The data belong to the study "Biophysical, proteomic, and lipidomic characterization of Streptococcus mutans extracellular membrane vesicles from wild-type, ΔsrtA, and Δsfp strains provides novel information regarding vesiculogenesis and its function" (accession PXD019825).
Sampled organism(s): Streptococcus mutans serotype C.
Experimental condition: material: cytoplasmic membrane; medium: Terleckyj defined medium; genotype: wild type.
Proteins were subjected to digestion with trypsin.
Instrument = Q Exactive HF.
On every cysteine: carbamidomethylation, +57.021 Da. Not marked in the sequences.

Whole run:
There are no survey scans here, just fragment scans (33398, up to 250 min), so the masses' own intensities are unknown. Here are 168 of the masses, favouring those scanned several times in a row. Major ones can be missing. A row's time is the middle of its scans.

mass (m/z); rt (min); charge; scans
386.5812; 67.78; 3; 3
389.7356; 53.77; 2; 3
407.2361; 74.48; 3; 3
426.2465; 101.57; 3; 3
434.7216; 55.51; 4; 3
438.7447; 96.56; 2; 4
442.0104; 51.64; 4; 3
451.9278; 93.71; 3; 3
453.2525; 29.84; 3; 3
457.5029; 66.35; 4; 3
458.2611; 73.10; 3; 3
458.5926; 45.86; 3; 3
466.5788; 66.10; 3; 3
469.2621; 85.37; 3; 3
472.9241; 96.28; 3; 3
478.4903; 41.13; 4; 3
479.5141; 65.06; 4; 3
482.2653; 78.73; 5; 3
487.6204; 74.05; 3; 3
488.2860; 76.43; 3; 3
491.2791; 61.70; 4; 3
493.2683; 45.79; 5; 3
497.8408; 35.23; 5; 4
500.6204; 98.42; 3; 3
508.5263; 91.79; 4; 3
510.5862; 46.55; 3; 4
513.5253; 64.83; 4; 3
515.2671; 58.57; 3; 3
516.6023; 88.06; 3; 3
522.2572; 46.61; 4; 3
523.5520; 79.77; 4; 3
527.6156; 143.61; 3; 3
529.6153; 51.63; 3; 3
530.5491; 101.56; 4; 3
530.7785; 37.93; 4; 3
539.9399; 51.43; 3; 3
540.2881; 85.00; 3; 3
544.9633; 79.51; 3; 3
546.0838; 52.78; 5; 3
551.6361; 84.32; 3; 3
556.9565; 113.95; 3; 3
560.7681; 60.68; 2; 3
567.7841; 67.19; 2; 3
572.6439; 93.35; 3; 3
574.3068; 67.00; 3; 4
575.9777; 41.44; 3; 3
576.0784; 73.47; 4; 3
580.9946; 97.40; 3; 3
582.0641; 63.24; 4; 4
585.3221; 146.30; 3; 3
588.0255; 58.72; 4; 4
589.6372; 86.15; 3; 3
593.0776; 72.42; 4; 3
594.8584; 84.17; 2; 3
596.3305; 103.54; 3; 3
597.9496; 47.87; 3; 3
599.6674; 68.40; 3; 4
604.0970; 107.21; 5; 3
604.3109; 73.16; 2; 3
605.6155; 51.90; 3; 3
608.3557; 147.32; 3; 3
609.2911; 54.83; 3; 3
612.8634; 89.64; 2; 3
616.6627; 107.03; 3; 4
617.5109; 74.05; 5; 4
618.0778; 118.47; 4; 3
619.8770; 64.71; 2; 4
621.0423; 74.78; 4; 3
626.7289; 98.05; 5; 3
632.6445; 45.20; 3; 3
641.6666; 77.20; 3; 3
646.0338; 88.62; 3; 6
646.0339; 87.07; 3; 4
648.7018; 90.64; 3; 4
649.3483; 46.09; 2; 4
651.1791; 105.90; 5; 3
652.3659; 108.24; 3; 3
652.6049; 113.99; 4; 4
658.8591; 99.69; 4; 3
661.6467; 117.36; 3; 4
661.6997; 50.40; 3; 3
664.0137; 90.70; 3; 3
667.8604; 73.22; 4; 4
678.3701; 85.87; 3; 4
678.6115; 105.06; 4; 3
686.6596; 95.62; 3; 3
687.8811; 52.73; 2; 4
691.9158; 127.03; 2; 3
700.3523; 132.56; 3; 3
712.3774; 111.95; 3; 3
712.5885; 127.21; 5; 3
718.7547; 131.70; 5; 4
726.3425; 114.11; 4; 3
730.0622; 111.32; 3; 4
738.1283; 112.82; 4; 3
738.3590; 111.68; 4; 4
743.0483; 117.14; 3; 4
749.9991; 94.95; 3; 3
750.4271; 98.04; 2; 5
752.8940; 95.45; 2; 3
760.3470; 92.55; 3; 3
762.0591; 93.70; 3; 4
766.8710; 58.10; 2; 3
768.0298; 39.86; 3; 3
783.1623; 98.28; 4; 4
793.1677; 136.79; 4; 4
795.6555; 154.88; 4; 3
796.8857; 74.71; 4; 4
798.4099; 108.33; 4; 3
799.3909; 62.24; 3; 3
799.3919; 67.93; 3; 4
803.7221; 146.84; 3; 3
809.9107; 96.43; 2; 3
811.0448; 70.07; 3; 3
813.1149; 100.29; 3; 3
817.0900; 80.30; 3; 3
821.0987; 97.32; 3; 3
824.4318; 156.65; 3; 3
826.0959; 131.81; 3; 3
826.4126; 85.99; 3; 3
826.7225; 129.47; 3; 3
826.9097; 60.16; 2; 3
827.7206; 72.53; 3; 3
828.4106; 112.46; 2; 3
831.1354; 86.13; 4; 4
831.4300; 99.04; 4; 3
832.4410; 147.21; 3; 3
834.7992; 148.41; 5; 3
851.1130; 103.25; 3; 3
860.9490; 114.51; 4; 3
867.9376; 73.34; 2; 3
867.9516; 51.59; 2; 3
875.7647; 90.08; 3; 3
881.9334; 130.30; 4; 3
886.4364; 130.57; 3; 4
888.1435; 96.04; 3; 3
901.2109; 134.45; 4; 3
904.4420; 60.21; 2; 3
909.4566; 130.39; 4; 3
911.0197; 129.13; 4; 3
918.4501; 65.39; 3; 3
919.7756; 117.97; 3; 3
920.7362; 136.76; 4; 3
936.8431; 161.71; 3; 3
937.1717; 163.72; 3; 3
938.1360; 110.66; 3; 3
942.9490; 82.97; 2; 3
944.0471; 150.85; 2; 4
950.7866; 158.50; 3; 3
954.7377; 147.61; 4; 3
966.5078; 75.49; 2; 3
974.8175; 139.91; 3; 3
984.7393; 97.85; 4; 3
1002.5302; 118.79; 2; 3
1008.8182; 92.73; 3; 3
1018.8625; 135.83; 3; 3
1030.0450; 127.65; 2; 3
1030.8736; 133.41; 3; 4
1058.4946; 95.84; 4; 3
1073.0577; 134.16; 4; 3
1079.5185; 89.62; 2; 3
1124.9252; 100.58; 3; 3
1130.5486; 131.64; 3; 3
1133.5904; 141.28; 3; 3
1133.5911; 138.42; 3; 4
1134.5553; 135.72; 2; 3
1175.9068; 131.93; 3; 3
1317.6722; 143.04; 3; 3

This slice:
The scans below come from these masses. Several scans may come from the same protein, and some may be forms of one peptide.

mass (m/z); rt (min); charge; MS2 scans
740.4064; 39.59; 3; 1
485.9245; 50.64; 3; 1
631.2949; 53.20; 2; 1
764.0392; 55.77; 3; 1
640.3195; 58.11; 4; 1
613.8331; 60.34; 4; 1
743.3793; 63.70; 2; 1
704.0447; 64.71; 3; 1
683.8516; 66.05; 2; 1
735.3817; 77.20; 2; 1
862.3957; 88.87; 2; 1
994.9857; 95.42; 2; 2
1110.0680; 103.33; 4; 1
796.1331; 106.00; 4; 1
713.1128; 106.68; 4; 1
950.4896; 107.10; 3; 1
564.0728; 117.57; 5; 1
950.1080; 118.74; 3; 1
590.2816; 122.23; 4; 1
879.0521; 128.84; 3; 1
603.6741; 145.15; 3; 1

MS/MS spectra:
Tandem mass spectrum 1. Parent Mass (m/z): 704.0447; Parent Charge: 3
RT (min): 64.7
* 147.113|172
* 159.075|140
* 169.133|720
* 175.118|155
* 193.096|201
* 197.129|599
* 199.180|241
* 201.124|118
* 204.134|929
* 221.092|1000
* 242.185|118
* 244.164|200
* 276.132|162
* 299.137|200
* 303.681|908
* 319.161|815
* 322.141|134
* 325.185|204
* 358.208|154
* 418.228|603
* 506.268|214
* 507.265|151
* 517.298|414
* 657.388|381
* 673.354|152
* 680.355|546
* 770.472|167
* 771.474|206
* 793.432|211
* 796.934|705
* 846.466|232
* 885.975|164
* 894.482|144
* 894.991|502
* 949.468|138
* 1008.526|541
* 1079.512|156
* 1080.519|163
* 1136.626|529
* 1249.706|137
Suggested sequence: YGTPVAGSQIKNTLYVVDGK [firm, 99%]
Interpreted peaks: 147.113: y1; 159.075: int(GT); 169.133: int(PV-CO); 193.096: a2; 197.129: int(PV); 204.134: y2; 221.092: b2; 242.185: int(IK); 319.161: y3; 322.141: b3; 325.185: int(PVAG); 418.228: y4; 517.298: y5; 680.355: y6; 793.432: y7; 796.934: y15 2+; 846.466: y16 2+; 885.975: y17-H2O 2+; 894.482: y8; 894.991: y17 2+; 1008.526: y9; 1136.626: y10; 1249.706: y11

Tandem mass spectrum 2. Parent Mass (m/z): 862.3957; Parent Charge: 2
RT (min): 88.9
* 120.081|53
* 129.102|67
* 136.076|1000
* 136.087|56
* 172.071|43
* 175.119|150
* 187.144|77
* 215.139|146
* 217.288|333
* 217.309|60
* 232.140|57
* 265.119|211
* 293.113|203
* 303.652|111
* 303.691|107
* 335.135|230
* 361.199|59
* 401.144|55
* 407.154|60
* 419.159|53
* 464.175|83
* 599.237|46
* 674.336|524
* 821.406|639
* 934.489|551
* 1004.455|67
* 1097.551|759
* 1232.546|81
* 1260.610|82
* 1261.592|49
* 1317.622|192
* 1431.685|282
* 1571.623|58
Suggested sequence: YENGYYLFGQQWR [firm, 99%]
Interpreted peaks: 120.081: immonium F; 136.076: immonium Y; 172.071: int(NG); 175.119: y1; 265.119: a2; 293.113: b2; 335.135: int(NGY); 361.199: y2; 407.154: b3; 464.175: b4; 674.336: y5; 821.406: y6; 934.489: y7; 1097.551: y8; 1260.610: y9; 1317.622: y10; 1431.685: y11

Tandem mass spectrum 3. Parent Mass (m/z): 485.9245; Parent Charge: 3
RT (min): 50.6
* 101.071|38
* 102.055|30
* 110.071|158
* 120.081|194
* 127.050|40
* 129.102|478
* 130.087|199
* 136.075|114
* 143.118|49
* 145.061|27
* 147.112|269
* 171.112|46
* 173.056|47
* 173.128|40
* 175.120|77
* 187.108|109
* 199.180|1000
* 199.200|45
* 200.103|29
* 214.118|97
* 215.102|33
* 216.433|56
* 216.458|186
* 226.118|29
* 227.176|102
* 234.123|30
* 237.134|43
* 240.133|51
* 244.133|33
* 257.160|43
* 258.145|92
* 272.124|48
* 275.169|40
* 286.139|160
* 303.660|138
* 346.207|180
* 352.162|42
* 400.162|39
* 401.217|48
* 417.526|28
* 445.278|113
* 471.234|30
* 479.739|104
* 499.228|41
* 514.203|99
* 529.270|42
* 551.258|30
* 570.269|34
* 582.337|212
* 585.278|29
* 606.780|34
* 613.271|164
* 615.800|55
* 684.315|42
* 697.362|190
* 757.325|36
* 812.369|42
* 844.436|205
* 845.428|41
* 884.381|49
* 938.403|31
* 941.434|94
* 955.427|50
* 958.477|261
Suggested sequence: LIGDVNFDHVAQK [firm, 99%]
Interpreted peaks: 101.071: immonium Q; 110.071: immonium H; 120.081: immonium F; 129.102: y1-H2O; 130.087: y1-NH3; 143.118: int(IG-CO); 145.061: int(GD-CO); 147.112: y1; 171.112: int(IG); 173.056: int(GD); 187.108: int(DV-CO); 199.180: a2; 200.103: int(AQ); 214.118: int(VN); 215.102: int(DV); 227.176: b2; 237.134: int(HV); 257.160: y2-H2O; 258.145: y2-NH3; 272.124: int(GDV); 275.169: y2; 286.139: int(IGD); 346.207: y3; 352.162: int(DHV); 400.162: int(FDH); 445.278: y4; 471.234: y8-NH3 2+; 479.739: y8 2+; 499.228: int(FDHV); 514.203: int(NFDH); 529.270: y9 2+; 582.337: y5; 606.780: y11-NH3 2+; 697.362: y6; 844.436: y7; 941.434: y8-NH3; 958.477: y8

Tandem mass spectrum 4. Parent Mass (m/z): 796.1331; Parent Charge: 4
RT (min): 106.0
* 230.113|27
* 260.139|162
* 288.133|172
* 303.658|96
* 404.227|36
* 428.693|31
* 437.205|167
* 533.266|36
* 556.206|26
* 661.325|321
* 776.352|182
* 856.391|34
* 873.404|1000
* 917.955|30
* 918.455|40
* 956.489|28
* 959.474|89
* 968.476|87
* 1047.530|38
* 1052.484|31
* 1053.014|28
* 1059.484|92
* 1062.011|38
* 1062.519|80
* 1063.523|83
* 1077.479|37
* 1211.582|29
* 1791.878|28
Suggested sequence: TWTQSTEKDFRPLLMTWWPDQETQR at M+1 [speculative, 15%]; TWTQSTEKDFR[Deamidated]PLLMTWWPDQETQR [speculative, 10%]; something unlisted [fair, 75%]
Deamidation and a 13C precursor both add about 1 Da.
Interpreted peaks (best match): 230.113: int(TQ); 260.139: a2; 288.133: b2; 404.227: y3; 428.693: y7-NH3 2+; 437.205: y7 2+; 533.266: y4; 661.325: y5; 776.352: y6; 873.404: y7; 917.955: b15 2+; 918.455: b15 2+ isotope; 959.474: b16-H2O 2+; 968.476: b16 2+; 1053.014: b17-NH3 2+; 1059.484: y8; 1077.479: b9

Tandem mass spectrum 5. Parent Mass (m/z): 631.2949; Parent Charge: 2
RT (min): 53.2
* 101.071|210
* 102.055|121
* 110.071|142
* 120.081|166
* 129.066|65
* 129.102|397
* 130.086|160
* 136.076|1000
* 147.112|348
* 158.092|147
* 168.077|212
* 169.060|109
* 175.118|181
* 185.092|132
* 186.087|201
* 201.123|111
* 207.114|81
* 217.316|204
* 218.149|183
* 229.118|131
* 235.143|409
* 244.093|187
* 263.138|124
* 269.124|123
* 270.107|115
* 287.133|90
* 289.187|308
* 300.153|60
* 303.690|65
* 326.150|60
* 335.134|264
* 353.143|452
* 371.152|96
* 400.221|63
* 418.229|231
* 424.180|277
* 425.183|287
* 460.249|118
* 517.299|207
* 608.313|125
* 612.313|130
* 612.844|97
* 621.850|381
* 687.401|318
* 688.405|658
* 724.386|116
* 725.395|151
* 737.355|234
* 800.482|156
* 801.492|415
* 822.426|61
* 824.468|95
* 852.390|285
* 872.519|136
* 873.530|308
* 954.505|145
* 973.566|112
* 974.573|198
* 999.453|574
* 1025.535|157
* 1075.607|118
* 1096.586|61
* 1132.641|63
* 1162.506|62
Suggested sequence: VYFDENGVYR [firm, 99%]
Interpreted peaks: 102.055: immonium E; 120.081: immonium F; 136.076: immonium Y; 158.092: y1-NH3; 175.118: y1; 235.143: a2; 263.138: b2; 608.313: y5; 737.355: y6; 852.390: y7; 999.453: y8; 1162.506: y9

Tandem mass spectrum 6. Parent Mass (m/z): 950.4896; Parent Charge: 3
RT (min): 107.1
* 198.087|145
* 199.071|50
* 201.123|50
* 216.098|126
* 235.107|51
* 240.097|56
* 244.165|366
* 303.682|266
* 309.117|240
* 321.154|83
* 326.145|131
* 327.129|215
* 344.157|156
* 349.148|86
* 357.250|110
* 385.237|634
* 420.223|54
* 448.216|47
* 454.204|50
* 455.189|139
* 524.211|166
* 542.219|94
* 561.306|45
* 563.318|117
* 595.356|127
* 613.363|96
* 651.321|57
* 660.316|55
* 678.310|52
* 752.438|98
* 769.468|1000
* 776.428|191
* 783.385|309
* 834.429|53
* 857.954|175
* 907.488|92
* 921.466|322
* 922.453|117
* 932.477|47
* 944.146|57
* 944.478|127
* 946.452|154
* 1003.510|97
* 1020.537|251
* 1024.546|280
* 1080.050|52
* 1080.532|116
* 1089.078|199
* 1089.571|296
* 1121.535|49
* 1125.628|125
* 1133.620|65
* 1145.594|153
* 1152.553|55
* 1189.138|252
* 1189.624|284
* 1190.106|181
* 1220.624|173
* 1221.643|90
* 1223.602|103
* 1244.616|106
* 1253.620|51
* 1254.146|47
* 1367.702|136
Suggested sequence: GAGYVLKDQATNTYFSLVSDNTFLPK [good, 90%]; QSQQSLESFVYPLTDLQDPEVLRR at M+1 [speculative, 5%]
More than one peptide fits the precursor and some of the fragments.
Interpreted peaks (best match): 244.165: y2; 321.154: a4; 349.148: b4; 357.250: y3; 420.223: a5; 448.216: b5; 561.306: b6; 651.321: b13-H2O 2+; 834.429: y7; 921.466: y8; 932.477: b9; 944.478: parent-H2O 3+; 1003.510: b10; 1020.537: y9; 1133.620: y10; 1367.702: y12

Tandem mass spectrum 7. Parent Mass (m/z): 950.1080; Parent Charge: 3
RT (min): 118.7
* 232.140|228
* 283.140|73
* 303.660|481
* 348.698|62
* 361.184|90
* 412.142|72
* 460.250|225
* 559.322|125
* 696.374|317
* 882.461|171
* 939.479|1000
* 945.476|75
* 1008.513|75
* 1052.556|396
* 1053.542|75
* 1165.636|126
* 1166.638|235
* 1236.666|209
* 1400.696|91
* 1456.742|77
Suggested sequence: TSSGNWYYFGNDGYALIGWHVVEGR [firm, 99%]
Interpreted peaks: 232.140: y2; 348.698: y6 2+; 361.184: y3; 460.250: y4; 559.322: y5; 696.374: y6; 882.461: y7; 939.479: y8; 945.476: y17 2+; 1052.556: y9; 1165.636: y10; 1236.666: y11; 1456.742: y13

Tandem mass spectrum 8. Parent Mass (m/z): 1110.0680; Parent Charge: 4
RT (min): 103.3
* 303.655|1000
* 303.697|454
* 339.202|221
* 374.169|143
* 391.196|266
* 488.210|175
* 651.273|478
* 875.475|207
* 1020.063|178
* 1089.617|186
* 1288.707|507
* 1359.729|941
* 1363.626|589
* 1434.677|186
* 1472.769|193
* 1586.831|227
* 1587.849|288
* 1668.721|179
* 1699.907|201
Suggested sequence: QYVNYMNAQLGIHQTYNTATSPLQLN[Deamidated]LAAQTIQTKIEEK [tentative, 50%]; something unlisted [tentative, 50%]
Interpreted peaks: 339.202: int(PLQ); 374.169: b3-NH3; 391.196: b3; 488.210: b4-NH3; 651.273: b5-NH3; 875.475: y7; 1020.063: y18 2+; 1089.617: y9; 1288.707: y11; 1359.729: y12; 1587.849: y14

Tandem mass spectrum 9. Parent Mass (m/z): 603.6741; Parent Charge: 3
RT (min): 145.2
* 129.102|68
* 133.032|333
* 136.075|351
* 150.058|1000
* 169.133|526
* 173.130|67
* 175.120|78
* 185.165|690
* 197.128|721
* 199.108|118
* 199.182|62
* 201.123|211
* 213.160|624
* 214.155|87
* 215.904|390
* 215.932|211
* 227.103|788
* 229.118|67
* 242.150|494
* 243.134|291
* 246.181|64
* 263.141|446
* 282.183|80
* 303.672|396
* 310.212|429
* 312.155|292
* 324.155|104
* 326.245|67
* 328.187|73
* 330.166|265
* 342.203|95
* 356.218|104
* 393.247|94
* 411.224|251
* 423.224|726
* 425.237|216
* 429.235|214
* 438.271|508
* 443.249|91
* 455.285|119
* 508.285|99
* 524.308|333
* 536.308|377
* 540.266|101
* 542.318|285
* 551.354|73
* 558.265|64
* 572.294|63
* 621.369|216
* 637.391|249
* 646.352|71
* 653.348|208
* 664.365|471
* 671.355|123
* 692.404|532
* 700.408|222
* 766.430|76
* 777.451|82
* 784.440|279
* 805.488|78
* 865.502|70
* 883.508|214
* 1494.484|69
Suggested sequence: no peptide assigned

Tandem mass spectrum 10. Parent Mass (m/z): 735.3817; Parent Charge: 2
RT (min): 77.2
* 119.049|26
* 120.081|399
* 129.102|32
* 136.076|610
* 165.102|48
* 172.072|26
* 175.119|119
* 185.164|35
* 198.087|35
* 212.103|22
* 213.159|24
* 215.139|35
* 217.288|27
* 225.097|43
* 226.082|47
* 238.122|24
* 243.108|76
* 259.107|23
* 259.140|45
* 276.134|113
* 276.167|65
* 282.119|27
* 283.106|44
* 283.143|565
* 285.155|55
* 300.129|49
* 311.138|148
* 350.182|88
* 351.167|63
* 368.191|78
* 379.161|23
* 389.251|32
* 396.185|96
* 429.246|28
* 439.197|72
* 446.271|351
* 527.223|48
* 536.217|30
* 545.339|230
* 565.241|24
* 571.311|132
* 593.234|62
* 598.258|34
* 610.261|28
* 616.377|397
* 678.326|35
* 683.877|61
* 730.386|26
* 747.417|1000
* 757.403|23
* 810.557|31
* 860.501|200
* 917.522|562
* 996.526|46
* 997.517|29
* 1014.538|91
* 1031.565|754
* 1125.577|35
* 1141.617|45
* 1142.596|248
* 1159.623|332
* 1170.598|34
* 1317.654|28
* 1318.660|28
Suggested sequence: YFQNGIMAVGLTR [firm, 99%]
Interpreted peaks: 120.081: immonium F; 136.076: immonium Y; 172.072: int(NG); 175.119: y1; 215.139: int(LT); 243.108: int(QN); 259.140: y2-NH3; 276.134: int(FQ); 276.167: y2; 283.143: a2; 285.155: int(NGI); 300.129: int(QNG); 311.138: b2; 389.251: y3; 429.246: y4-NH3; 439.197: b3; 446.271: y4; 536.217: b4-NH3; 545.339: y5; 571.311: y11-H2O 2+; 593.234: b5-NH3; 610.261: b5; 616.377: y6; 730.386: y7-NH3; 747.417: y7; 860.501: y8; 917.522: y9; 1014.538: y10-NH3; 1031.565: y10; 1141.617: y11-H2O; 1142.596: y11-NH3; 1159.623: y11

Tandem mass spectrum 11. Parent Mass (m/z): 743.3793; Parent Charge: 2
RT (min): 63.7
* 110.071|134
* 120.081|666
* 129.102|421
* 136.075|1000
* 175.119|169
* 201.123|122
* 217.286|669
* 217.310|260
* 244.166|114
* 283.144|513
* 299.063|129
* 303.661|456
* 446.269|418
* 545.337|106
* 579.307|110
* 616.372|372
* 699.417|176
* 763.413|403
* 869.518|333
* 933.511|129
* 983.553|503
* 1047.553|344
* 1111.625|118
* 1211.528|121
Compared with scan 10, this peptide measures about 16.00 Da heavier. The peaks in common include that scan's y1, y4, y5 and y6. Shifted by that mass: scan 10's y7 to 763.413, y9 to 933.511, y10 to 1047.553.
Suggested sequence: YFQNGIM[Oxidation]AVGLTR [firm, 99%]
Interpreted peaks: 120.081: immonium F; 136.075: immonium Y; 175.119: y1; 283.144: a2; 446.269: y4; 545.337: y5; 579.307: y11-H2O 2+; 616.372: y6; 763.413: y7; 869.518: y9-CH4SO; 933.511: y9; 983.553: y10-CH4SO; 1047.553: y10

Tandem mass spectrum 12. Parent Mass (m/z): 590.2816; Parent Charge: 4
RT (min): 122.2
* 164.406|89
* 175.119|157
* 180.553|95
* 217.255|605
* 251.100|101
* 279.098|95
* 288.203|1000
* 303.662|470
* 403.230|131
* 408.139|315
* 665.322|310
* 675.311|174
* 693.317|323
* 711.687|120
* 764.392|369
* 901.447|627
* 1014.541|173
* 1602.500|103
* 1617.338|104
Suggested sequence: FKSDNTIYDEMLHVFDDLR [good, 90%]
Interpreted peaks: 175.119: y1; 251.100: int(YD-CO); 279.098: int(YD); 288.203: y2; 403.230: y3; 408.139: int(YDE); 665.322: y5; 675.311: b6-H2O; 693.317: b6; 764.392: y6; 901.447: y7; 1014.541: y8

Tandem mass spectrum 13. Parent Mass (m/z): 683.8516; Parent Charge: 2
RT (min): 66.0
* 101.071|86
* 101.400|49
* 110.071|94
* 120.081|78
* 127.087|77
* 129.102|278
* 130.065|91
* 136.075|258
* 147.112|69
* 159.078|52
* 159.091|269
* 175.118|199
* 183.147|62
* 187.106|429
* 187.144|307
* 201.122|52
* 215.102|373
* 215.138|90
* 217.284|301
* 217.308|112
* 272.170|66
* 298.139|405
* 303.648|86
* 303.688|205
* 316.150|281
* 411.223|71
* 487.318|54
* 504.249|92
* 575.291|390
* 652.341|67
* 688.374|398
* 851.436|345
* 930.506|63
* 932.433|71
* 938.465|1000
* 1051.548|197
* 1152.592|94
Suggested sequence: DVTLSYLAQNSR [firm, 99%]
Interpreted peaks: 101.071: immonium Q; 136.075: immonium Y; 175.118: y1; 187.106: a2; 187.144: int(TL-CO); 201.122: int(VT); 215.102: b2; 215.138: int(TL); 298.139: b3-H2O; 316.150: b3; 411.223: b4-H2O; 504.249: y4; 575.291: y5; 688.374: y6; 851.436: y7; 938.465: y8; 1051.548: y9; 1152.592: y10

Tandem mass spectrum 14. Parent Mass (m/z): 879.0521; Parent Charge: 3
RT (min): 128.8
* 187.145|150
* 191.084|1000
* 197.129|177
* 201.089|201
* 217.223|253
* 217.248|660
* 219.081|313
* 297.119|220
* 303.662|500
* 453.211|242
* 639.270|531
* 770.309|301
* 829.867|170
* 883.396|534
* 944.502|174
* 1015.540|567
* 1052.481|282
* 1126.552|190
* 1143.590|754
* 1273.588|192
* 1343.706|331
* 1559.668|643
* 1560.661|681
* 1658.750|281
Suggested sequence: SMEGQMAELVGNDFDKLMADYDR [good, 90%]
Interpreted peaks: 191.084: a2; 201.089: int(AE); 219.081: b2; 453.211: y3; 639.270: y5; 770.309: y6; 829.867: y14 2+; 883.396: y7; 1273.588: y10; 1559.668: y13; 1560.661: y13 isotope; 1658.750: y14

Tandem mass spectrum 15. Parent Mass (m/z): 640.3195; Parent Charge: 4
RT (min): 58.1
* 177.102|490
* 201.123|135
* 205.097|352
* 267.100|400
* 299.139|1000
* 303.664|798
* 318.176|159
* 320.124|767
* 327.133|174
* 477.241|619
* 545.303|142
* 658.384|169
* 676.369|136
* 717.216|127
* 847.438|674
Suggested sequence: YYYYKEDGTLQKNYALNINGK [tentative, 60%]; something unlisted [tentative, 40%]
Interpreted peaks: 299.139: a2; 318.176: y3; 327.133: b2; 545.303: y5; 658.384: y6

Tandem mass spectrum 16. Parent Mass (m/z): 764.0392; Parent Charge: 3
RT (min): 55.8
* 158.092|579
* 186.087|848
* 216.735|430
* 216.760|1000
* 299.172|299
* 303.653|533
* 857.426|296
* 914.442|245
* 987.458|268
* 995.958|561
Suggested sequence: NAIYDNGNKVLSYYGNDGRR at M+1 [tentative, 60%]; something unlisted [tentative, 40%]
Interpreted peaks: 158.092: a2; 186.087: b2; 299.172: b3; 914.442: y16 2+; 987.458: y17-NH3 2+; 995.958: y17 2+

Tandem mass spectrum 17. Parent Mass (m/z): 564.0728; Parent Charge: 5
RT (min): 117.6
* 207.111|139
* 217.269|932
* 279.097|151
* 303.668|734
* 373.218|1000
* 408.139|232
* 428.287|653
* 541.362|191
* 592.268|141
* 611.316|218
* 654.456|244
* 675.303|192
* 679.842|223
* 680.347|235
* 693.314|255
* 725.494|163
Suggested sequence: FKSDNTIYDEMLHVFDDLRATER at M+1 [tentative, 60%]; something unlisted [tentative, 40%]
Interpreted peaks: 373.218: y6 2+; 408.139: int(YDE); 592.268: b5; 611.316: y10 2+; 675.303: b6-H2O; 679.842: y11 2+; 680.347: y11 2+ isotope; 693.314: b6

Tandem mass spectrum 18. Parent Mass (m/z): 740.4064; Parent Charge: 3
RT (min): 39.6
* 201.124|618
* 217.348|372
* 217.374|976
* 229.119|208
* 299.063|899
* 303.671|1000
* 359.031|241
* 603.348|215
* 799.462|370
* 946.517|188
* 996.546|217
Suggested sequence: EVVTATRVDKYGTPVAGSQIK [tentative, 60%]; something unlisted [tentative, 40%]
Interpreted peaks: 201.124: a2; 229.119: b2; 603.348: y6; 799.462: y8; 946.517: y18 2+

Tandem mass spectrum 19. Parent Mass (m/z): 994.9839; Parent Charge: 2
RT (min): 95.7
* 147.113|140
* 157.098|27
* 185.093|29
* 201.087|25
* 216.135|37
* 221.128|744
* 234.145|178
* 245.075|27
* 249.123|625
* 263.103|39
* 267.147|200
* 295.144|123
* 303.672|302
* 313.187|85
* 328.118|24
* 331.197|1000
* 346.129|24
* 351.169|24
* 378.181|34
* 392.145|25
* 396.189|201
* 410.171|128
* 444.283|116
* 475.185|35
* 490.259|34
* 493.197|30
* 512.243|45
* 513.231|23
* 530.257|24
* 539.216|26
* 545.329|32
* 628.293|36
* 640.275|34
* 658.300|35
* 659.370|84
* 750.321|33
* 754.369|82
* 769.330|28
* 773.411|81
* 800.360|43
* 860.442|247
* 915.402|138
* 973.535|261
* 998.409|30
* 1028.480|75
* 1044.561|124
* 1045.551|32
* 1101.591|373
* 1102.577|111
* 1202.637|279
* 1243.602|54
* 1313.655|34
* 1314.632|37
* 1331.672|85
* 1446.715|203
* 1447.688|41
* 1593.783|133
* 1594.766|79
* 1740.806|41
Suggested sequence: TFFFDETGALSNNTLPSK [firm, 99%]
Interpreted peaks: 147.113: y1; 157.098: int(PS-CO); 185.093: int(PS); 216.135: y2-H2O; 221.128: a2; 234.145: y2; 245.075: int(DE); 249.123: b2; 263.103: int(FD); 267.147: int(FF-CO); 295.144: int(FF); 313.187: y3-H2O; 331.197: y3; 378.181: b3-H2O; 392.145: int(FDE); 396.189: b3; 410.171: int(FFD); 444.283: y4; 539.216: int(FFDE); 545.329: y5; 640.275: b5-H2O; 658.300: b5; 659.370: y6; 769.330: b6-H2O; 773.411: y7; 860.442: y8; 973.535: y9; 998.409: b9-H2O; 1044.561: y10; 1101.591: y11; 1202.637: y12; 1313.655: y13-H2O; 1314.632: y13-NH3; 1331.672: y13; 1446.715: y14; 1593.783: y15

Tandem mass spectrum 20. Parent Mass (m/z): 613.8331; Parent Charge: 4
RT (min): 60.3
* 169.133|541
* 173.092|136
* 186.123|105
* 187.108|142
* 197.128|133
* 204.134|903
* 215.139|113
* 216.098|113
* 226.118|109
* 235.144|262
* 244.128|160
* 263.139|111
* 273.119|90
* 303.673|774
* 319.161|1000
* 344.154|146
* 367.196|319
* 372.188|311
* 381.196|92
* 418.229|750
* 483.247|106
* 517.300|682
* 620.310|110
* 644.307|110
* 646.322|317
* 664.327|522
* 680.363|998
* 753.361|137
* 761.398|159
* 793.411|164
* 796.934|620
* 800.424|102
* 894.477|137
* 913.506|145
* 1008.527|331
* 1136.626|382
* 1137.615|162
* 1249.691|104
Relative to scan 1, this peptide measures about 342.19 Da heavier. Recurring here: scan 1's y4, y5, y6, y8, y9, y10, y11 and y15 2+. Moved by the same mass: that scan's b3 to 664.327 (b6 here).
Suggested sequence: VDKYGTPVAGSQIKNTLYVVDGK [firm, 99%]
Interpreted peaks: 169.133: int(PV-CO); 186.123: y2-H2O; 187.108: a2; 197.128: int(PV); 204.134: y2; 215.139: int(TL); 216.098: int(SQ); 235.144: int(YV-CO); 244.128: int(DK); 263.139: int(YV); 273.119: int(GSQ); 319.161: y3; 344.154: int(AGSQ); 372.188: b7-H2O 2+; 381.196: b7 2+; 418.229: y4; 517.300: y5; 646.322: b6-H2O; 664.327: b6; 680.363: y6; 761.398: b7; 796.934: y15 2+; 894.477: y8; 1008.527: y9; 1136.626: y10; 1249.691: y11

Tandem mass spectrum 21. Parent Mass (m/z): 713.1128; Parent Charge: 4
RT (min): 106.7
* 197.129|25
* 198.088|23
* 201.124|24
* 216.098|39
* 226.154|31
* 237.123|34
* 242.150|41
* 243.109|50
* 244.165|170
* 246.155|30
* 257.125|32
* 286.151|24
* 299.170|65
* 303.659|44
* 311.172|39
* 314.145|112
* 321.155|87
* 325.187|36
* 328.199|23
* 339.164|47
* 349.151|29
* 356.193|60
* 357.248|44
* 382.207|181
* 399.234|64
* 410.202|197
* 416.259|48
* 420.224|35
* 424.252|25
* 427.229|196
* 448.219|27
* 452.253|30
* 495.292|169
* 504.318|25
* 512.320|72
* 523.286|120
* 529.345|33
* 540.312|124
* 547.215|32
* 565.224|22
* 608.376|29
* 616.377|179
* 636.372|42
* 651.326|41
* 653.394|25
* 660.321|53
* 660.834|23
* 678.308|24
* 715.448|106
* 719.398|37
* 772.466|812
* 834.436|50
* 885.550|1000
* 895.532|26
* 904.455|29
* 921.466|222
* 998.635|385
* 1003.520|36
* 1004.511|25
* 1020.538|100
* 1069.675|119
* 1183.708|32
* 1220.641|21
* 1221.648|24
Same neutral mass as scan 6, at another charge and at about the same time. Recurring here: that scan's b4, b5, b10, y2, y3, y7, y8 and y9.
Suggested sequence: GAGYVLKDQATNTYFSLVSDNTFLPK [good, 90%]
Interpreted peaks: 226.154: y2-H2O; 244.165: y2; 321.155: a4; 349.151: b4; 357.248: y3; 420.224: a5; 448.219: b5; 504.318: y4; 651.326: b13-H2O 2+; 834.436: y7; 921.466: y8; 1003.520: b10; 1020.538: y9; 1220.641: y11; 1221.648: y11 isotope
Probably co-isolated: LGANAILGVSIAVAR (2+), giving 242.150: b3; 246.155: y2; 356.193: b4; 416.259: y4; 427.229: b5; 529.345: y5; 540.312: b6; 616.377: y6; 653.394: b7; 715.448: y7; 772.466: y8; 885.550: y9; 998.635: y10; 1069.675: y11; 1183.708: y12

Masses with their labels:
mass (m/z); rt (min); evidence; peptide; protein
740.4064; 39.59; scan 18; EVVTATRVDKYGTPVAGSQIK (uncertain); gtfC, if the peptide is right
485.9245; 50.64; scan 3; LIGDVNFDHVAQK; folD
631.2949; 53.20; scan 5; VYFDENGVYR; gtfC
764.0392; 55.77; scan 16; NAIYDNGNKVLSYYGNDGRR at M+1 (uncertain); gtfC, if the peptide is right
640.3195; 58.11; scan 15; YYYYKEDGTLQKNYALNINGK (uncertain); gtfC, if the peptide is right
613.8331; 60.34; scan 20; VDKYGTPVAGSQIKNTLYVVDGK; gtfC
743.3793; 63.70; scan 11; YFQNGIM[Oxidation]AVGLTR; gtfC
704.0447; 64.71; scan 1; YGTPVAGSQIKNTLYVVDGK; gtfC
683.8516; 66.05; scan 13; DVTLSYLAQNSR; ABC transporter, ATP-binding protein (Q8DTC1)
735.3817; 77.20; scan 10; YFQNGIMAVGLTR; gtfC
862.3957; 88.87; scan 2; YENGYYLFGQQWR; gtfC
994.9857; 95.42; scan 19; TFFFDETGALSNNTLPSK; gtfC
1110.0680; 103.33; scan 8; QYVNYMNAQLGIHQTYNTATSPLQLN[Deamidated]LAAQTIQTKIEEK (uncertain); gtfC, if the peptide is right
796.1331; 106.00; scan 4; TWTQSTEKDFRPLLMTWWPDQETQR at M+1 (only a guess); gtfC, if the peptide is right
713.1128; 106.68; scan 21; GAGYVLKDQATNTYFSLVSDNTFLPK; gtfC
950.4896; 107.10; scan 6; GAGYVLKDQATNTYFSLVSDNTFLPK; gtfC
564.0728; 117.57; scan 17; FKSDNTIYDEMLHVFDDLRATER at M+1 (uncertain); ABC transporter, ATP-binding protein (Q8DTC1), if the peptide is right
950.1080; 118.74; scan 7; TSSGNWYYFGNDGYALIGWHVVEGR; gtfC
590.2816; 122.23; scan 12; FKSDNTIYDEMLHVFDDLR; ABC transporter, ATP-binding protein (Q8DTC1)
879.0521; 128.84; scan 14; SMEGQMAELVGNDFDKLMADYDR; ABC transporter, ATP-binding protein (Q8DTC1)
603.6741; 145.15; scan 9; unknown; -

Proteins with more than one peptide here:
- Scans 1, 2, 5, 6, 7, 10, 11, 19, 20 and 21: 8 peptides of Glucosyltransferase-SI (gtfC, P13470). These scans cover residues 215-232, 975-997, 1057-1082, 1178-1203, 1378-1402 and 1404-1413 of its 1455 residues. Scans 4, 8, 15, 16 and 18 may belong here too.
- Scans 12, 13 and 14: 3 peptides of ABC transporter, ATP-binding protein (SMU_1431c, Q8DTC1). These scans cover residues 65-95 and 103-125 of its 637 residues. Scan 17 may belong here too.